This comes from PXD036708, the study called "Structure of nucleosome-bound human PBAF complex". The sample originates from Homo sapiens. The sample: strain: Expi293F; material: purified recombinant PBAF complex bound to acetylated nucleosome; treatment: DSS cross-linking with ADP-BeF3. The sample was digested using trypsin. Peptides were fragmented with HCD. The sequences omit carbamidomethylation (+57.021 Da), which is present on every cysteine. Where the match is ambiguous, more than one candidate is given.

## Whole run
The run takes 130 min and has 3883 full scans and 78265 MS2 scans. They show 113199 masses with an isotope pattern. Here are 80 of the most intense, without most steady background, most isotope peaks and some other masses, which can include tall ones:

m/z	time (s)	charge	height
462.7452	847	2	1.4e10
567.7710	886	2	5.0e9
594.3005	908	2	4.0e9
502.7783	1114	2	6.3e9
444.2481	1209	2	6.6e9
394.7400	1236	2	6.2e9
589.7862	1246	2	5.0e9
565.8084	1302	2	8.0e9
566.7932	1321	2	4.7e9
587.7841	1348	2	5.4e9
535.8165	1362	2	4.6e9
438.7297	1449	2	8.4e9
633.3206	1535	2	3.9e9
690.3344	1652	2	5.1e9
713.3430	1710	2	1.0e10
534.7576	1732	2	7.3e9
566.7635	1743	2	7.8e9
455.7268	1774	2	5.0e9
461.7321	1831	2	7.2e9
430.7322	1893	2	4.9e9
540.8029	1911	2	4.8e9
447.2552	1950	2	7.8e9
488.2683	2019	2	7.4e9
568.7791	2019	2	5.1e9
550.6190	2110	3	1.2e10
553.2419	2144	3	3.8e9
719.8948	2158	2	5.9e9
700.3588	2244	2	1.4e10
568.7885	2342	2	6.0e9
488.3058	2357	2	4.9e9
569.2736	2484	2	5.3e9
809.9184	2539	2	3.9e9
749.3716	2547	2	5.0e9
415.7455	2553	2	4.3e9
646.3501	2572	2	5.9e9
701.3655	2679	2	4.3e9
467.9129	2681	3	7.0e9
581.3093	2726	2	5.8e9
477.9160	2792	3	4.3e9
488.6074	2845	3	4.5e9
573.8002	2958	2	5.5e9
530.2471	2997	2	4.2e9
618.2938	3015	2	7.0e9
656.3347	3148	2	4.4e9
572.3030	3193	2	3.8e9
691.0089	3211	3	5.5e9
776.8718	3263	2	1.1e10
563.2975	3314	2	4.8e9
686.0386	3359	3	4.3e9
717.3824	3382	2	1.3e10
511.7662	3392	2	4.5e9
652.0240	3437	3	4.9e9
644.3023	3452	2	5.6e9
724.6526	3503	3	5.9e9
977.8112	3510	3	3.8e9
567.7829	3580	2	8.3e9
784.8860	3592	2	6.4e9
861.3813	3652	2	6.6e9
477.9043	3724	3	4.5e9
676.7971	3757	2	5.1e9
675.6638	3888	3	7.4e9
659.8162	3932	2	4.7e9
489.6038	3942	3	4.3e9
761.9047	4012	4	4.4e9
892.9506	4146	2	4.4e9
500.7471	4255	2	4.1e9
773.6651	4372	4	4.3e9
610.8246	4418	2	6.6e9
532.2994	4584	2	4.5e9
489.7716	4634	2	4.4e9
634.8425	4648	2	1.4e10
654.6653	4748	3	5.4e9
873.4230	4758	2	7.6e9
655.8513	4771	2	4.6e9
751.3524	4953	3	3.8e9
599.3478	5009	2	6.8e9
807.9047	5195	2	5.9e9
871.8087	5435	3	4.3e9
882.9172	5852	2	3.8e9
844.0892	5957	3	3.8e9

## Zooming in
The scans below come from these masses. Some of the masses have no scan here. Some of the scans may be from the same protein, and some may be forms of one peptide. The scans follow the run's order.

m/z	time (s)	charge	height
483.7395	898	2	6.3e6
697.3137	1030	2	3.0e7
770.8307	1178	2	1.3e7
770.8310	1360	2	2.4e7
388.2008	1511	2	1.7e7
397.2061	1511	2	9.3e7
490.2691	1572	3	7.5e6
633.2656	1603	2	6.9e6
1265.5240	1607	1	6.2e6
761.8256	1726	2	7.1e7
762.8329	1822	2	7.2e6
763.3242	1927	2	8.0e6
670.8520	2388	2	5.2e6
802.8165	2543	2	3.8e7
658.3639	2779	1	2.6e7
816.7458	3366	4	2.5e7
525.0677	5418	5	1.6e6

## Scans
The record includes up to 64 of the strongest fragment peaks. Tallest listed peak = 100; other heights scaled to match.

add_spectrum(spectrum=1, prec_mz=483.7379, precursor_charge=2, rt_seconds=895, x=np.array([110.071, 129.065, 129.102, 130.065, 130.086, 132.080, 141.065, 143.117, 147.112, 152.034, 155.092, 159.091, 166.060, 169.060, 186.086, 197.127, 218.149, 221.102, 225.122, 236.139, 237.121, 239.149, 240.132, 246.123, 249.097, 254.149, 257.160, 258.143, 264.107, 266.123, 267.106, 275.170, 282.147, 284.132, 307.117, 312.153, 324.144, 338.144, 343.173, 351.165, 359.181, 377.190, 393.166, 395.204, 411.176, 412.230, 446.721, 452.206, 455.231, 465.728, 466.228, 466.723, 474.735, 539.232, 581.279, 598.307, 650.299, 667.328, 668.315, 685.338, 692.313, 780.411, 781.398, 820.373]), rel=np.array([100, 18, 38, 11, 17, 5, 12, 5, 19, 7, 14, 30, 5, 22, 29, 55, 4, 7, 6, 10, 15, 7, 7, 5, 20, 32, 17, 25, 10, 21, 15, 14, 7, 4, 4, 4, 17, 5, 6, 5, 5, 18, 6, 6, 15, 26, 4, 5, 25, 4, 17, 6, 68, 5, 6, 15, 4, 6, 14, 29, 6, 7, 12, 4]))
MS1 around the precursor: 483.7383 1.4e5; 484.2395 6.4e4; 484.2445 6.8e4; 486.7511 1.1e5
Peak identities: 147.112 is y1; 275.170 is y2; 668.315 is y5; 781.398 is y6; 186.086 is b2; 692.313 is b6; 820.373 is b7; 129.102 is y1-H2O; 130.086 is y1-NH3; 258.143 is y2-NH3; 650.299 is y5-H2O; 169.060 is b2-NH3; 282.147 is b3-NH3; 474.735 is prec-H2O(2+)
Putative peptide: NALDMFQK 0.95
Source protein: Polyunsaturated fatty acid lipoxygenase ALOX12 (ALOX12, P18054)

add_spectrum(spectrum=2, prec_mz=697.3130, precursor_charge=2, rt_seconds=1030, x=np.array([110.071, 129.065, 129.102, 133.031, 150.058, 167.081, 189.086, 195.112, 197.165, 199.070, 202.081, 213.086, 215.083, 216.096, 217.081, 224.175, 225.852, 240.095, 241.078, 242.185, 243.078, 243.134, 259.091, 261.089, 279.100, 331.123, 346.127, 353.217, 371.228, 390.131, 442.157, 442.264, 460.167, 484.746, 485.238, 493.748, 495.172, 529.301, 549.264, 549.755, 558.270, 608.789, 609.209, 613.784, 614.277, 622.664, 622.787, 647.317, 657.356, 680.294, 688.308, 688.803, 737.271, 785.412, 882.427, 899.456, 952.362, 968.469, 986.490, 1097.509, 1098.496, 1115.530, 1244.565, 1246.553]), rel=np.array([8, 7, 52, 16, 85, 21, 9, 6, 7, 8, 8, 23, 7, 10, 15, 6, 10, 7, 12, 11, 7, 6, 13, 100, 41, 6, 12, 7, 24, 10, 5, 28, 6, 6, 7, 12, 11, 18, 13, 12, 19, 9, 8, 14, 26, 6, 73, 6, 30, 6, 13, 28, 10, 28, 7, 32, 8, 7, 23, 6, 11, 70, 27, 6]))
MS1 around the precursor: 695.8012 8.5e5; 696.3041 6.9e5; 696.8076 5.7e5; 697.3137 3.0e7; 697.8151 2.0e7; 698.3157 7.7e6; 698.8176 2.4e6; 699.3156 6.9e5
Peak identities: 150.058 is y1; 279.100 is y2; 495.172 is y4; 609.209 is y5; 737.271 is y6; 952.362 is y8; 242.185 is b2; 371.228 is b3; 442.264 is b4; 529.301 is b5; 657.356 is b6; 785.412 is b7; 899.456 is b8; 986.490 is b9; 493.748 is b9(2+); 1115.530 is b10; 558.270 is b10(2+); 1244.565 is b11; 622.787 is b11(2+); 261.089 is y2-H2O; 390.131 is y3-H2O; 224.175 is b2-H2O; 353.217 is b3-H2O; 882.427 is b8-NH3; 968.469 is b9-H2O; 484.746 is b9-H2O(2+); 485.238 is b9-NH3(2+); 1097.509 is b10-H2O; 1098.496 is b10-NH3; 549.264 is b10-H2O(2+); 549.755 is b10-NH3(2+); 613.784 is b11-H2O(2+); 614.277 is b11-NH3(2+); 688.308 is prec-H2O(2+); 688.803 is prec-NH3(2+); 189.086 is int SE-CO; 199.070 is int SE-H2O; 202.081 is int NS; 216.096 is int SQ; 217.081 is int SE; 243.134 is int LE; 259.091 is int EE; 331.123 is int NSE; 460.167 is int NSEE
Putative peptide: KLEASQQNSEEM 0.99
Source protein: B-cell CLL/lymphoma 7 protein family member A (BCL7A, Q4VC05)

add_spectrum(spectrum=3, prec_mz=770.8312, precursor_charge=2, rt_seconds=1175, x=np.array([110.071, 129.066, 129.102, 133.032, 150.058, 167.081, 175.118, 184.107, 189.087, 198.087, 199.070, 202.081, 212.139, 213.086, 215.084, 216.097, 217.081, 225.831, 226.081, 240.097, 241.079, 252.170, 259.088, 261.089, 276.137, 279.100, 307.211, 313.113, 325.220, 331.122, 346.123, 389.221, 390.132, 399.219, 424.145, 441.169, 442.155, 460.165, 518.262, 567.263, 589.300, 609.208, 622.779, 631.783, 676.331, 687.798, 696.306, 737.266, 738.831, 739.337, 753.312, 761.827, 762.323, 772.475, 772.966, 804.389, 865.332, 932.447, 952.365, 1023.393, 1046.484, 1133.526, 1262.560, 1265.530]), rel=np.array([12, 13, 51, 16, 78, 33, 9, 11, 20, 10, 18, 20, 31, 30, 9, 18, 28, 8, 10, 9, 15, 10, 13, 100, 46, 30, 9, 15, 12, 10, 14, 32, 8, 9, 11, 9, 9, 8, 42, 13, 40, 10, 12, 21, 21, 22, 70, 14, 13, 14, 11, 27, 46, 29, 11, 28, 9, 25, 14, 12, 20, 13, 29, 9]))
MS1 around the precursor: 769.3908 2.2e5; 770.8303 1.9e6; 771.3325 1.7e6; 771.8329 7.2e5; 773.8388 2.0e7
Against scan 2, this peptide measures about 147.04 Da heavier. The peaks in common include that scan's y1, y2 and y8. Shifted by that mass: scan 2's b2 to 389.221 (b3 here), b3 to 518.262 (b4 here), b4 to 589.300 (b5 here), b5 to 676.331 (b6 here), b6 to 804.389 (b7 here).
Peak identities: 150.058 is y1; 279.100 is y2; 865.332 is y7; 952.365 is y8; 1023.393 is y9; 1265.530 is y11; 276.137 is b2; 389.221 is b3; 518.262 is b4; 589.300 is b5; 676.331 is b6; 804.389 is b7; 932.447 is b8; 1046.484 is b9; 1133.526 is b10; 567.263 is b10(2+); 1262.560 is b11; 631.783 is b11(2+); 696.306 is b12(2+); 261.089 is y2-H2O; 390.132 is y3-H2O; 212.139 is b2-CH4SO; 325.220 is b3-CH4SO; 622.779 is b11-H2O(2+); 687.798 is b12-NH3(2+); 738.831 is prec-CH4SO(2+); 761.827 is prec-H2O(2+); 762.323 is prec-NH3(2+); 189.087 is int SE-CO; 198.087 is int SQ-H2O; 199.070 is int SE-H2O; 202.081 is int NS; 216.097 is int SQ; 217.081 is int SE; 313.113 is int NSE-H2O; 331.122 is int NSE; 346.123 is int SEE; 460.165 is int NSEE; 739.337 is prec-CH4SO(2+) M+1
Putative peptide: M[+15.9949]KLEASQQNSEEM 0.99
Source protein: B-cell CLL/lymphoma 7 protein family member A (BCL7A, Q4VC05)

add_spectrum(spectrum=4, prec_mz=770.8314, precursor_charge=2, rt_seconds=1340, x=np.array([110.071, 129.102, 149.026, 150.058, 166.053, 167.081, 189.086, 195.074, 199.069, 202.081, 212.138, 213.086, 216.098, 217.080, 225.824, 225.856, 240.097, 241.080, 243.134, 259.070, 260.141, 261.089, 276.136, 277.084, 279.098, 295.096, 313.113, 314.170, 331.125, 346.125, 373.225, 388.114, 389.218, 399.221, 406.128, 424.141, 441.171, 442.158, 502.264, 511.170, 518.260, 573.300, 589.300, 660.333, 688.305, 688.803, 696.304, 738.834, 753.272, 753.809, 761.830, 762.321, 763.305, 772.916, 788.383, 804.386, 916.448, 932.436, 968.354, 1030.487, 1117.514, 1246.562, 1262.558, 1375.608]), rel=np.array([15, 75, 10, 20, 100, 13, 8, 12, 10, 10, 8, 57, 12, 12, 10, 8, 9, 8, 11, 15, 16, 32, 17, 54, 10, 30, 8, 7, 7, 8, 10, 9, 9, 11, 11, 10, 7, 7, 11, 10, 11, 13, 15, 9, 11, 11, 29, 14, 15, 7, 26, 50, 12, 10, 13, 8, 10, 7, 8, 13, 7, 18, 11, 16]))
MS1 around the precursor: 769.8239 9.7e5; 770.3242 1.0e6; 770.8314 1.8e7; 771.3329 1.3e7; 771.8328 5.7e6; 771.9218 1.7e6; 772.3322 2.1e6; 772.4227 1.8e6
Peak identities: 166.053 is y1; 295.096 is y2; 424.141 is y3; 511.170 is y4; 753.272 is y6; 968.354 is y8; 260.141 is b2; 373.225 is b3; 502.264 is b4; 573.300 is b5; 660.333 is b6; 788.383 is b7; 916.448 is b8; 1030.487 is b9; 1117.514 is b10; 1246.562 is b11; 1375.608 is b12; 688.305 is b12(2+); 277.084 is y2-H2O; 406.128 is y3-H2O; 696.304 is y12-H2O(2+); 738.834 is prec-CH4SO(2+); 761.830 is prec-H2O(2+); 762.321 is prec-NH3(2+); 189.086 is int SE-CO; 199.069 is int SE-H2O; 202.081 is int NS; 216.098 is int SQ; 217.080 is int SE; 243.134 is int LE; 313.113 is int NSE-H2O; 314.170 is int LEA; 331.125 is int NSE; 688.803 is b12(2+) M+1
Putative peptide: MKLEASQQNSEEM[+15.9949] 0.99
Source protein: B-cell CLL/lymphoma 7 protein family member A (BCL7A, Q4VC05)

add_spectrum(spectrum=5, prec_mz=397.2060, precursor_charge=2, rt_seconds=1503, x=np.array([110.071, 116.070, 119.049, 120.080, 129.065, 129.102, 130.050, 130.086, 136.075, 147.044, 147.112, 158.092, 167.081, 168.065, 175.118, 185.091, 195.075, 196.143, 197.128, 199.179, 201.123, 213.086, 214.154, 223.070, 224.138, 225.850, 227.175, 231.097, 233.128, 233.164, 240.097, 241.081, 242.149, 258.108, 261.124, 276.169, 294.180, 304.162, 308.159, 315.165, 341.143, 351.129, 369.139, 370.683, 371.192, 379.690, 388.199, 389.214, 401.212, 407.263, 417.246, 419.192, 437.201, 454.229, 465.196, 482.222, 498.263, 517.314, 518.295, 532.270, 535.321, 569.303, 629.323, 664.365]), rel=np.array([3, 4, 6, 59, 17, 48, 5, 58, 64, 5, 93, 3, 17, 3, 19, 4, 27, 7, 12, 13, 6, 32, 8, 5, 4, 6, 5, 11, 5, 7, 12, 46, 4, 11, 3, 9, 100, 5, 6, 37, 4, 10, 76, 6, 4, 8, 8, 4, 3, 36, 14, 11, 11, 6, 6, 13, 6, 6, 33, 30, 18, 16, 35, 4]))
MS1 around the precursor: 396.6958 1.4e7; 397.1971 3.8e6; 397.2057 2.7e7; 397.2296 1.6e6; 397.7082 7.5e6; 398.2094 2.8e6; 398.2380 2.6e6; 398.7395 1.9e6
Peak identities: 147.112 is y1; 294.180 is y2; 407.263 is y3; 535.321 is y5; 664.365 is y6; 129.102 is y1-H2O; 130.086 is y1-NH3; 276.169 is y2-H2O; 518.295 is y5-NH3; 241.081 is b2-H2O; 369.139 is b4-H2O; 482.222 is b5-H2O; 231.097 is a2; 388.199 is prec-H2O(2+); 129.065 is int GA; 240.097 is int EGA-H2O; 242.149 is int GAI; 258.108 is int EGA; 371.192 is int EGAI; 389.214 is int GAIF; 120.080 is Imm-F
Putative peptide: EEGAIFK 0.98
Source protein: Putative testis-specific Y-encoded-like protein 3 (TSPY26P, Q9H489)

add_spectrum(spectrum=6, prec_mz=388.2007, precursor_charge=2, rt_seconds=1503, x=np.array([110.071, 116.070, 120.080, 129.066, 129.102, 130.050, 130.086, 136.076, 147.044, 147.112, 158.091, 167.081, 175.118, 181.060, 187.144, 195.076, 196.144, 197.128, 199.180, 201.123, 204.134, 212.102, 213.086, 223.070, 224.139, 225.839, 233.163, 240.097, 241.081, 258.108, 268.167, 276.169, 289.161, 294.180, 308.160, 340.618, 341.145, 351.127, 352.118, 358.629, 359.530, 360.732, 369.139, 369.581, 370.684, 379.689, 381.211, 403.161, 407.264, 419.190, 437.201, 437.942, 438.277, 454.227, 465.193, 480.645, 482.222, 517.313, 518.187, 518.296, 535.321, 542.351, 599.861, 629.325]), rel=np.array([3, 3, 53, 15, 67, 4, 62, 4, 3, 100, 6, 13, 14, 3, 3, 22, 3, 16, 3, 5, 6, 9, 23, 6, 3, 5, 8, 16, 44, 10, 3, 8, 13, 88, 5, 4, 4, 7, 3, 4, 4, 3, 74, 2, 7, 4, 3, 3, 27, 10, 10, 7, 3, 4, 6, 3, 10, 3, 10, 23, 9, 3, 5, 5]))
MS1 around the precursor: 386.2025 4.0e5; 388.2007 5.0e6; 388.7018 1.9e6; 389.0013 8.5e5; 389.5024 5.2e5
Relative to scan 5, this peptide measures about 18.01 Da lighter. Shared peaks include that scan's y1, y2, y3 and y5.
Peak identities: 147.112 is y1; 294.180 is y2; 407.264 is y3; 535.321 is y5; 268.167 is y5(2+); 241.081 is b2; 369.139 is b4; 482.222 is b5; 129.102 is y1-H2O; 130.086 is y1-NH3; 276.169 is y2-H2O; 518.296 is y5-NH3; 629.325 is y6-NH3; 223.070 is b2-H2O; 351.127 is b4-H2O; 213.086 is a2; 341.145 is a4; 454.227 is a5; 379.689 is prec-NH3(2+); 129.066 is int GA; 240.097 is int E[-18.0106]GA; 120.080 is Imm-F
Putative peptide: EE[-18.0106]GAIFK 0.60 / E[-18.0106]EGAIFK 0.30
These differ only in where the modification sits.
Source protein: Putative testis-specific Y-encoded-like protein 3 (TSPY26P, Q9H489)

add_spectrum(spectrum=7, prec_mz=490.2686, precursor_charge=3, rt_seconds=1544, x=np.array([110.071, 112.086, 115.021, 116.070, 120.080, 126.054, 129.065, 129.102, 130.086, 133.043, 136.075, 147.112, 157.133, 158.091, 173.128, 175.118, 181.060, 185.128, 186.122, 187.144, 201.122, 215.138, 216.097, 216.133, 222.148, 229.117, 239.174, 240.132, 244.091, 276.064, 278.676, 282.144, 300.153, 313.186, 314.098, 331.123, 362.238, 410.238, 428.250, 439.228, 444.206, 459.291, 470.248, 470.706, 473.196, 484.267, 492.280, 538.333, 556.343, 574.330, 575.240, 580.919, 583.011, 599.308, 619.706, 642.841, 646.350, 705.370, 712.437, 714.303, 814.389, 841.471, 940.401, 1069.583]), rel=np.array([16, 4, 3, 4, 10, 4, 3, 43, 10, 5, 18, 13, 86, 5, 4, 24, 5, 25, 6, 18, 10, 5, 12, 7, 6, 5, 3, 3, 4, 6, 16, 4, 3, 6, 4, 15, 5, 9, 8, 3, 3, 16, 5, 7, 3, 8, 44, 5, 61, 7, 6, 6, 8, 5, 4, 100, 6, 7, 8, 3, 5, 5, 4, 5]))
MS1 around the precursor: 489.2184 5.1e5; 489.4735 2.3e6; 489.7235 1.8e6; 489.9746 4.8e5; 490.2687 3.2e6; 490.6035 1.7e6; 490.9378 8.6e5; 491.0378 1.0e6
Peak identities: 147.112 is y1; 362.238 is y3; 459.291 is y4; 556.343 is y5; 278.676 is y5(2+); 712.437 is y7; 841.471 is y8; 1069.583 is y10; 642.841 is y12(2+); 185.128 is b2; 814.389 is b8; 129.102 is y1-H2O; 130.086 is y1-NH3; 538.333 is y5-H2O; 157.133 is a2; 484.267 is prec-H2O(3+); 173.128 is int IS-CO; 201.122 is int IS; 216.097 is int SQ; 216.133 is int SK; 229.117 is int DL; 244.091 is int QD; 282.144 is int PPS; 300.153 is int LEG; 313.186 is int PSK; 331.123 is int SQD; 410.238 is int PPSK; 444.206 is int ISQD
Putative peptide: AISQDLEGVPPSKK 0.99
Source protein: B-cell CLL/lymphoma 7 protein family member A (BCL7A, Q4VC05)

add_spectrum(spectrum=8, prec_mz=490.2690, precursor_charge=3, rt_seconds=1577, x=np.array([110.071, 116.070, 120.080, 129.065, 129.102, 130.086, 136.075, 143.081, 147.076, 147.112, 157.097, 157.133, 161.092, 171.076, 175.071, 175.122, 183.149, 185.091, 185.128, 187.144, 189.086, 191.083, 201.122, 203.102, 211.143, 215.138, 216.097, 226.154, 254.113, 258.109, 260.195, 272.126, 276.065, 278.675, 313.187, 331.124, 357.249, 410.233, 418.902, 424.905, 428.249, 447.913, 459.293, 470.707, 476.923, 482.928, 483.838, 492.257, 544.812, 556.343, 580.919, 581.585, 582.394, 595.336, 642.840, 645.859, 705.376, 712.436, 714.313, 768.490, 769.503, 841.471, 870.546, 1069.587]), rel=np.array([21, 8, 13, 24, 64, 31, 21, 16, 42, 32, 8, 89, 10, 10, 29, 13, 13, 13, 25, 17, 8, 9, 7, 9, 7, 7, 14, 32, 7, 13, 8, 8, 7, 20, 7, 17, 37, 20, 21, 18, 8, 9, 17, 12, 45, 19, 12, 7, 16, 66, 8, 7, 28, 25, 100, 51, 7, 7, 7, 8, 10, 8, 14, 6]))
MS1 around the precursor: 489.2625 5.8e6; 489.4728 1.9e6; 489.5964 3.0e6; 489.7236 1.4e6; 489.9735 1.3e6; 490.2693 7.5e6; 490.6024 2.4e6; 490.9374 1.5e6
Same precursor as scan 7. Recurring here: scan 7's y1, y4, y5, y5(2+), y7, y8, y10 and y12(2+).
Peak identities: 147.112 is y1; 459.293 is y4; 556.343 is y5; 278.675 is y5(2+); 712.436 is y7; 841.471 is y8; 1069.587 is y10; 642.840 is y12(2+); 185.128 is b2; 129.102 is y1-H2O; 130.086 is y1-NH3; 157.133 is a2; 313.187 is int PSK; 331.124 is int SQD
Putative peptide: AISQDLEGVPPSKK 0.99
Source protein: B-cell CLL/lymphoma 7 protein family member A (BCL7A, Q4VC05)

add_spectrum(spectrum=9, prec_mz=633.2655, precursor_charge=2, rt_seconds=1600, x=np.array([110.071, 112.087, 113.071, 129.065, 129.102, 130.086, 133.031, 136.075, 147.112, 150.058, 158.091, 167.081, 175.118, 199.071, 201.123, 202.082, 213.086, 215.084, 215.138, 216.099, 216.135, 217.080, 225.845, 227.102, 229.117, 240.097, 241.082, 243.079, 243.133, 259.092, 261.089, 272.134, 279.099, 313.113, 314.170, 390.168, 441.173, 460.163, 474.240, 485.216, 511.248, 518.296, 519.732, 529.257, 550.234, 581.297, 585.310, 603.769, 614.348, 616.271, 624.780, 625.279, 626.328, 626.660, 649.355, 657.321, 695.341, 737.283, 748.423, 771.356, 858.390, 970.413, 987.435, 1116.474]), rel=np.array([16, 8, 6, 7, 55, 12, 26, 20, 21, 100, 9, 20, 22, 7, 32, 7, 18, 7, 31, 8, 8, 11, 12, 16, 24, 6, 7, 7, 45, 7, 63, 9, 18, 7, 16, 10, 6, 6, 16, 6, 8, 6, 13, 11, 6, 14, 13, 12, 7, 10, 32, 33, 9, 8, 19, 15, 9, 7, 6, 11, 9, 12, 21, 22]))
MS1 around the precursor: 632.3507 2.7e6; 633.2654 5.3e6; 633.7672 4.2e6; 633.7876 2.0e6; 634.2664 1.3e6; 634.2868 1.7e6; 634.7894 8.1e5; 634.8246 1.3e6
Compared with scan 2, this peptide measures about 128.10 Da lighter. The peaks in common include scan 2's y1 and y2. Shifted by that mass: scan 2's b3 to 243.133 (b2 here), b4 to 314.170 (b3 here), b6 to 529.257 (b5 here), b7 to 657.321 (b6 here), b8 to 771.356 (b7 here).
Peak identities: 150.058 is y1; 279.099 is y2; 243.133 is b2; 314.170 is b3; 529.257 is b5; 657.321 is b6; 771.356 is b7; 858.390 is b8; 987.435 is b9; 1116.474 is b10; 261.089 is y2-H2O; 511.248 is b5-H2O; 970.413 is b9-NH3; 215.138 is a2; 460.163 is int NSEE
Putative peptide: LEASQQNSEEM 0.99
Source protein: B-cell CLL/lymphoma 7 protein family member A (BCL7A, Q4VC05)

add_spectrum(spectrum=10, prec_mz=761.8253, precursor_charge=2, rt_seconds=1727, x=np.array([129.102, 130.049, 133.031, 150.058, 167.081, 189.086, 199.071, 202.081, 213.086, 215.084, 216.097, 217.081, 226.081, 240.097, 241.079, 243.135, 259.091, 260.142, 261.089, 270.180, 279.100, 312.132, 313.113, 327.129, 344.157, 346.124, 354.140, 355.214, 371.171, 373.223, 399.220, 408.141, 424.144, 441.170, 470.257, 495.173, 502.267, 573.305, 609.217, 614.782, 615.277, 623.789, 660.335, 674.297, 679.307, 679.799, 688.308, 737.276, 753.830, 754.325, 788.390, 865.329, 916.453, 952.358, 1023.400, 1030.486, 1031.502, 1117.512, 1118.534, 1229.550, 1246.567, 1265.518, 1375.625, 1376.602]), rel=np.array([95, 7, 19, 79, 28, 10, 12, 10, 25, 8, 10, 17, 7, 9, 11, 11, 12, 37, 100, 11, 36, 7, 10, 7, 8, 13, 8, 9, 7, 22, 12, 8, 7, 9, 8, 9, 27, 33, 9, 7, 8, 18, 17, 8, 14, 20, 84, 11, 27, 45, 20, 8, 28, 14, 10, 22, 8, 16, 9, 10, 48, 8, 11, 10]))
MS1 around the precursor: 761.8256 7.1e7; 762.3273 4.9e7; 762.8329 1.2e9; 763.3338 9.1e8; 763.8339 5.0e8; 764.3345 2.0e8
Peak identities: nothing assigned
Putative peptide: no peptide assigned

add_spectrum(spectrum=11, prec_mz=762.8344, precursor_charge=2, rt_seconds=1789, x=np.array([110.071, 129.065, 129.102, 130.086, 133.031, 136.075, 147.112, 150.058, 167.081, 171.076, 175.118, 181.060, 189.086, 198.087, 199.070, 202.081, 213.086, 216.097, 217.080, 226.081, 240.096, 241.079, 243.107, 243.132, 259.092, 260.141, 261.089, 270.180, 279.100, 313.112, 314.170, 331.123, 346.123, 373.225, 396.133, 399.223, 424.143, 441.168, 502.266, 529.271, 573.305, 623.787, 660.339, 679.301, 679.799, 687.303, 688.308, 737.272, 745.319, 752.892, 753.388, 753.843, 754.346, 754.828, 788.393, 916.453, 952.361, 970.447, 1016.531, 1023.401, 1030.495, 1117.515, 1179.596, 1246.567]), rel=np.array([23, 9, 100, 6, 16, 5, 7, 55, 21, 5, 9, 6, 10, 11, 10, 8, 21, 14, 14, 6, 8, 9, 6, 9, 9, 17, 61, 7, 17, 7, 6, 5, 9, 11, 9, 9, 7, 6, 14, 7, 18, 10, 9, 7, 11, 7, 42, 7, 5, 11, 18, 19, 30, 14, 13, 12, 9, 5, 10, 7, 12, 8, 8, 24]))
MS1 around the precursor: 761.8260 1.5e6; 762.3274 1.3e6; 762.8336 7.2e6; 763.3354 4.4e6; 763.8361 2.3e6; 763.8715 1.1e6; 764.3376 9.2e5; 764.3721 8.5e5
Against scan 3, the neutral mass is about 15.99 Da lighter. Shared peaks include scan 3's y1, y2, y8 and y9. Shifted by that mass: scan 3's b2 to 260.141, b3 to 373.225, b4 to 502.266, b5 to 573.305, b6 to 660.339.
Peak identities: 150.058 is y1; 279.100 is y2; 737.272 is y6; 952.361 is y8; 1023.401 is y9; 260.141 is b2; 373.225 is b3; 502.266 is b4; 573.305 is b5; 660.339 is b6; 788.393 is b7; 916.453 is b8; 1030.495 is b9; 1117.515 is b10; 1246.567 is b11; 623.787 is b11(2+); 688.308 is b12(2+); 261.089 is y2-H2O; 679.301 is b12-H2O(2+); 679.799 is b12-NH3(2+); 189.086 is int SE-CO; 198.087 is int SQ-H2O; 199.070 is int SE-H2O; 202.081 is int NS; 216.097 is int SQ; 217.080 is int SE; 241.079 is int EE-H2O; 243.107 is int QN; 243.132 is int LE; 259.092 is int EE; 313.112 is int NSE-H2O; 314.170 is int LEA; 331.123 is int NSE; 346.123 is int SEE
Putative peptide: MKLEASQQNSEEM 0.99
Source protein: B-cell CLL/lymphoma 7 protein family member A (BCL7A, Q4VC05)

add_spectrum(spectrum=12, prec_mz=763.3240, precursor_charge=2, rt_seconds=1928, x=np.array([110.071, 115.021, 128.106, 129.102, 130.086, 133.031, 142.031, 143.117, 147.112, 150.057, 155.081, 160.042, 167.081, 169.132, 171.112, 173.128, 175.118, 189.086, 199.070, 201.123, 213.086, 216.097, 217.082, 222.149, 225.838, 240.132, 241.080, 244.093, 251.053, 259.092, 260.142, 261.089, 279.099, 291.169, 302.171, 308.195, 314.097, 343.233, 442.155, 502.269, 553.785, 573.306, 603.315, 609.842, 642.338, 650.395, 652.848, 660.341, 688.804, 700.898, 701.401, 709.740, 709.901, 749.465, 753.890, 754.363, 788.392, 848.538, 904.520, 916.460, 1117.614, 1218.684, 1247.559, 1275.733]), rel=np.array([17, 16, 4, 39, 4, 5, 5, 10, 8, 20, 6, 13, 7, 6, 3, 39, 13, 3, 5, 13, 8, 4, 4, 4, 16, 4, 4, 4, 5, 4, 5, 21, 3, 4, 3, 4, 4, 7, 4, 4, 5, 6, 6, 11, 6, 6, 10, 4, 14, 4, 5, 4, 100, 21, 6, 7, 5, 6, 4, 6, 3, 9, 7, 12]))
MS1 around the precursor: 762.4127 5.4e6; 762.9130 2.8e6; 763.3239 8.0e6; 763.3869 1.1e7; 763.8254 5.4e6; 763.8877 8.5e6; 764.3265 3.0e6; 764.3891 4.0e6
Relative to scan 11, this peptide measures about 0.98 Da heavier. Shared peaks include that scan's b2, b4, b5, b6, b7, b8, y1 and y2. Moved by the same mass, divided by the ion's charge: scan 11's b11 to 1247.559, b12(2+) to 688.804.
Peak identities: 150.057 is y1; 279.099 is y2; 260.142 is b2; 502.269 is b4; 573.306 is b5; 660.341 is b6; 788.392 is b7; 916.460 is b8; 1247.559 is b11; 688.804 is b12(2+); 261.089 is y2-H2O; 642.338 is b6-H2O
Putative peptide: MKLEASQQN[+0.9840]SEEM 0.95
Source protein: B-cell CLL/lymphoma 7 protein family member A (BCL7A, Q4VC05)

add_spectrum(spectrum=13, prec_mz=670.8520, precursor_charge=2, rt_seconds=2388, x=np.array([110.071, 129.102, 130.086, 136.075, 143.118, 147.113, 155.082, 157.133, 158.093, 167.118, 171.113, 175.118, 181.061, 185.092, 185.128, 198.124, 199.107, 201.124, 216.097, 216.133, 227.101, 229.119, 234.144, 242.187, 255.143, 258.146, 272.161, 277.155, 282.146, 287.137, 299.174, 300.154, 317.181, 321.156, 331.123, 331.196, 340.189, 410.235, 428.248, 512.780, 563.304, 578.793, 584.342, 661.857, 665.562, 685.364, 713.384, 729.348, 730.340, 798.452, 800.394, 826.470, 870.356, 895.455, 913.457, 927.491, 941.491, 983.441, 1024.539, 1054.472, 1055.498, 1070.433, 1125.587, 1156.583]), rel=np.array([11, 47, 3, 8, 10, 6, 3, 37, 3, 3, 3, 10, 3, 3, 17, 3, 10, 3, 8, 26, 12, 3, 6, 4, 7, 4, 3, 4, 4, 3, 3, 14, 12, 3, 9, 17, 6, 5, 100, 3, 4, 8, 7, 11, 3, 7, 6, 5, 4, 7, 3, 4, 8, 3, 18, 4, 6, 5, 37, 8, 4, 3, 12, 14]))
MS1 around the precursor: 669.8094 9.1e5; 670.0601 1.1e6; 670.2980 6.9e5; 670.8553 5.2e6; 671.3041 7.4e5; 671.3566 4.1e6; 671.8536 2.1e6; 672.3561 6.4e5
Relative to scan 7, this peptide measures about 128.09 Da lighter. The peaks in common include that scan's b2 and y1. Shifted by that mass: scan 7's y3 to 234.144 (y2 here), y4 to 331.196 (y3 here), y5 to 428.248 (y4 here), y7 to 584.342 (y6 here), y8 to 713.384 (y7 here).
Peak identities: 147.113 is y1; 234.144 is y2; 331.196 is y3; 428.248 is y4; 584.342 is y6; 713.384 is y7; 826.470 is y8; 941.491 is y9; 1156.583 is y11; 578.793 is y11(2+); 185.128 is b2; 272.161 is b3; 913.457 is b9; 129.102 is y1-H2O; 130.086 is y1-NH3; 216.133 is y2-H2O; 410.235 is y4-H2O; 167.118 is b2-H2O; 895.455 is b9-H2O; 157.133 is a2; 661.857 is prec-H2O(2+); 185.092 is int PS; 201.124 is int IS; 216.097 is int SQ; 229.119 is int DL; 282.146 is int PPS; 300.154 is int LEG; 331.123 is int SQD
Putative peptide: AISQDLEGVPPSK 0.99
Source protein: B-cell CLL/lymphoma 7 protein family member A (BCL7A, Q4VC05)

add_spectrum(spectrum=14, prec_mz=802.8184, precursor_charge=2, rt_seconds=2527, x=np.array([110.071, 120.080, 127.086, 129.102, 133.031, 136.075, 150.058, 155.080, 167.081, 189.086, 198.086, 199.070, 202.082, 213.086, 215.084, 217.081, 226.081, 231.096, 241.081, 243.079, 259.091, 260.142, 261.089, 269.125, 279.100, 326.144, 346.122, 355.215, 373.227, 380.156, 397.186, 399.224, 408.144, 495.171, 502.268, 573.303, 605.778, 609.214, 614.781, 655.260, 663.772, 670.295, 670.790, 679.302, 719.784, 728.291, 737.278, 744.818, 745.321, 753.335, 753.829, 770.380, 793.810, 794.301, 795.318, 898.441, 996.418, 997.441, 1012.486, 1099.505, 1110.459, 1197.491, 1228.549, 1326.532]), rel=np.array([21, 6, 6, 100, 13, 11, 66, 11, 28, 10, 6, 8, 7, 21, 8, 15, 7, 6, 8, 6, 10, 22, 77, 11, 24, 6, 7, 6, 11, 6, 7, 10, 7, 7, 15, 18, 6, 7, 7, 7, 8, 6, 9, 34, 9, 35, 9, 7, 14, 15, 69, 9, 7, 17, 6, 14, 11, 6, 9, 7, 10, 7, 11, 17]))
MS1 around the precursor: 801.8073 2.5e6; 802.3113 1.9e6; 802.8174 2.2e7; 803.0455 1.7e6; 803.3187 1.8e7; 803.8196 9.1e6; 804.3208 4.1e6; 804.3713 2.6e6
Relative to scan 11, the neutral mass is about 79.97 Da heavier. Shared peaks include that scan's b2, b3, b4, b5, y1, y2 and y6. Moved by the same mass, divided by the ion's charge: that scan's b8 to 996.418, b9 to 1110.459, b10 to 1197.491, b11 to 1326.532, b11(2+) to 663.772.
Peak identities: 150.058 is y1; 279.100 is y2; 408.144 is y3; 495.171 is y4; 609.214 is y5; 737.278 is y6; 260.142 is b2; 373.227 is b3; 502.268 is b4; 573.303 is b5; 996.418 is b8; 1110.459 is b9; 1197.491 is b10; 1326.532 is b11; 663.772 is b11(2+); 728.291 is b12(2+); 261.089 is y2-H2O; 355.215 is b3-H2O; 770.380 is b7-H3PO4; 898.441 is b8-H3PO4; 1012.486 is b9-H3PO4; 1099.505 is b10-H3PO4; 1228.549 is b11-H3PO4; 614.781 is b11-H3PO4(2+); 655.260 is b11-NH3(2+); 679.302 is b12-H3PO4(2+); 719.784 is b12-NH3(2+); 753.829 is prec-H3PO4(2+); 793.810 is prec-H2O(2+); 794.301 is prec-NH3(2+); 189.086 is int SE-CO; 199.070 is int SE-H2O; 202.082 is int NS; 217.081 is int SE; 231.096 is int EE-CO; 241.081 is int EE-H2O; 259.091 is int EE; 346.122 is int SEE
Putative peptide: MKLEAS[+79.9663]QQNSEEM 0.98
Source protein: B-cell CLL/lymphoma 7 protein family member A (BCL7A, Q4VC05)

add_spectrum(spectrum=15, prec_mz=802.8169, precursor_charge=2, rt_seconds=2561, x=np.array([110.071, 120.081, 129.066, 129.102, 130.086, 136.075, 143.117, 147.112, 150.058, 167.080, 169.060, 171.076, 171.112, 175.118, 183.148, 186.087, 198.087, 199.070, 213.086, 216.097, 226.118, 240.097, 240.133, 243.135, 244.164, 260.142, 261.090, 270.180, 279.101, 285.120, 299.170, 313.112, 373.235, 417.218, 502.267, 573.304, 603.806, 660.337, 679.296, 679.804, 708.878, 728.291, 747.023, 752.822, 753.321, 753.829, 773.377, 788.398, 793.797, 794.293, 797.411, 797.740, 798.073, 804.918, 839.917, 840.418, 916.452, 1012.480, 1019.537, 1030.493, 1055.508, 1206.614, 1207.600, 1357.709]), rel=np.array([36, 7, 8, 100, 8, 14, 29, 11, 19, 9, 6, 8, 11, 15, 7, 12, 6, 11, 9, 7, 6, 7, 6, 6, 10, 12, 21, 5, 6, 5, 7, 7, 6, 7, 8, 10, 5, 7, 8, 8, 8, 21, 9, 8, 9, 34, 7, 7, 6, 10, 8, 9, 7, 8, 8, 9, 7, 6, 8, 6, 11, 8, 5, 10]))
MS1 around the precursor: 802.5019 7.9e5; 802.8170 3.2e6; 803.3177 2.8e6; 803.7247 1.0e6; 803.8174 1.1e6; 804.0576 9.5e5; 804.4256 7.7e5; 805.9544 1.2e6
Same precursor as scan 14. A modification may sit on another residue here, which would move the fragments between the two sites. The peaks in common include scan 14's b2, b4, b5, b12(2+), y1 and y2.
Peak identities: 150.058 is y1; 279.101 is y2; 260.142 is b2; 502.267 is b4; 573.304 is b5; 660.337 is b6; 788.398 is b7; 916.452 is b8; 1030.493 is b9; 728.291 is b12(2+); 261.090 is y2-H2O; 1012.480 is b9-H2O; 753.829 is prec-H3PO4(2+)
Putative peptide: MKLEASQQNS[+79.9663]EEM 0.98
Source protein: B-cell CLL/lymphoma 7 protein family member A (BCL7A, Q4VC05)

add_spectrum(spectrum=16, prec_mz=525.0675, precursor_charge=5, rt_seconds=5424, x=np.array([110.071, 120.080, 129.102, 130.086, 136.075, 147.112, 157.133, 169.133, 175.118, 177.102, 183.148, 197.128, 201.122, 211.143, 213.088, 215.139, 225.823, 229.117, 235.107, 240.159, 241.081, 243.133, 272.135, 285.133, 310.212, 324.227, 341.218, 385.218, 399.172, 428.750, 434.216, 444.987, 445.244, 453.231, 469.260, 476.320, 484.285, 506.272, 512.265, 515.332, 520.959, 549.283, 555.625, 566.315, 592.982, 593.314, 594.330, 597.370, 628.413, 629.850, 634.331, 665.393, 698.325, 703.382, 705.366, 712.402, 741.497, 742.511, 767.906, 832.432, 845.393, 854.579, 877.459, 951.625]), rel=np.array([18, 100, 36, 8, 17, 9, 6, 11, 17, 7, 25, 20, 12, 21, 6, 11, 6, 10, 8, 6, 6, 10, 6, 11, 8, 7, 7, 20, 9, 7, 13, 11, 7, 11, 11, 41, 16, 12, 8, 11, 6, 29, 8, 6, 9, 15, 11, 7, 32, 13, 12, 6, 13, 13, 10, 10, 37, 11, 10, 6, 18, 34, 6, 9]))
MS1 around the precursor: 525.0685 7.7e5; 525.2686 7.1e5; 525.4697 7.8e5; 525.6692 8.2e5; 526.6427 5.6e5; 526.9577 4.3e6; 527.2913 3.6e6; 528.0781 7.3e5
Peak identities: 147.112 is y1; 594.330 is y10(2+); 629.850 is y11(2+); 703.382 is y12(2+); 469.260 is y12(3+); 767.906 is y13(2+); 832.432 is y14(2+); 592.982 is y15(3+); 285.133 is b2; 399.172 is b3; 512.265 is b4; 698.325 is b6; 845.393 is b7; 129.102 is y1-H2O; 130.086 is y1-NH3; 110.071 is Imm-H; 120.080 is Imm-F; 593.314 is y15(3+) M+1
Putative peptide: FHNLEGFLEEFADIAKEDQIKK 0.99
Source protein: Chromodomain-helicase-DNA-binding protein 4 (CHD4, Q14839)

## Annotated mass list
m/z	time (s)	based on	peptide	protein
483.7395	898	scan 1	NALDMFQK	ALOX12
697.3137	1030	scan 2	KLEASQQNSEEM	BCL7A
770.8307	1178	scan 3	M[+15.9949]KLEASQQNSEEM	BCL7A
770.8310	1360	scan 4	MKLEASQQNSEEM[+15.9949]	BCL7A
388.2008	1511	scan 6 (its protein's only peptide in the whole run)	EE[-18.0106]GAIFK (site uncertain)	TSPY26P (rests on one peptide)
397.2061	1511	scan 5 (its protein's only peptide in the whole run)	EEGAIFK	TSPY26P (rests on one peptide)
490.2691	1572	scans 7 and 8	AISQDLEGVPPSKK	BCL7A
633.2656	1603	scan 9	LEASQQNSEEM	BCL7A
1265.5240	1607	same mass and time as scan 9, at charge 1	LEASQQNSEEM	BCL7A
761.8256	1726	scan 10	unassigned	-
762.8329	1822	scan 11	MKLEASQQNSEEM	BCL7A
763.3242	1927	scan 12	MKLEASQQN[+0.9840]SEEM	BCL7A
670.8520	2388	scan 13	AISQDLEGVPPSK	BCL7A
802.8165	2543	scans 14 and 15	MKLEAS[+79.9663]QQNSEEM	BCL7A
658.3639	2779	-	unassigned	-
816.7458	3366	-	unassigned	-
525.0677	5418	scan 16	FHNLEGFLEEFADIAKEDQIKK	CHD4

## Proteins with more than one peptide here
- Scans 2, 3, 4, 7, 8, 9, 11, 12, 13, 14 and 15: 5 peptides of B-cell CLL/lymphoma 7 protein family member A (BCL7A, Q4VC05). These scans cover residues 184-210 of its 210 residues.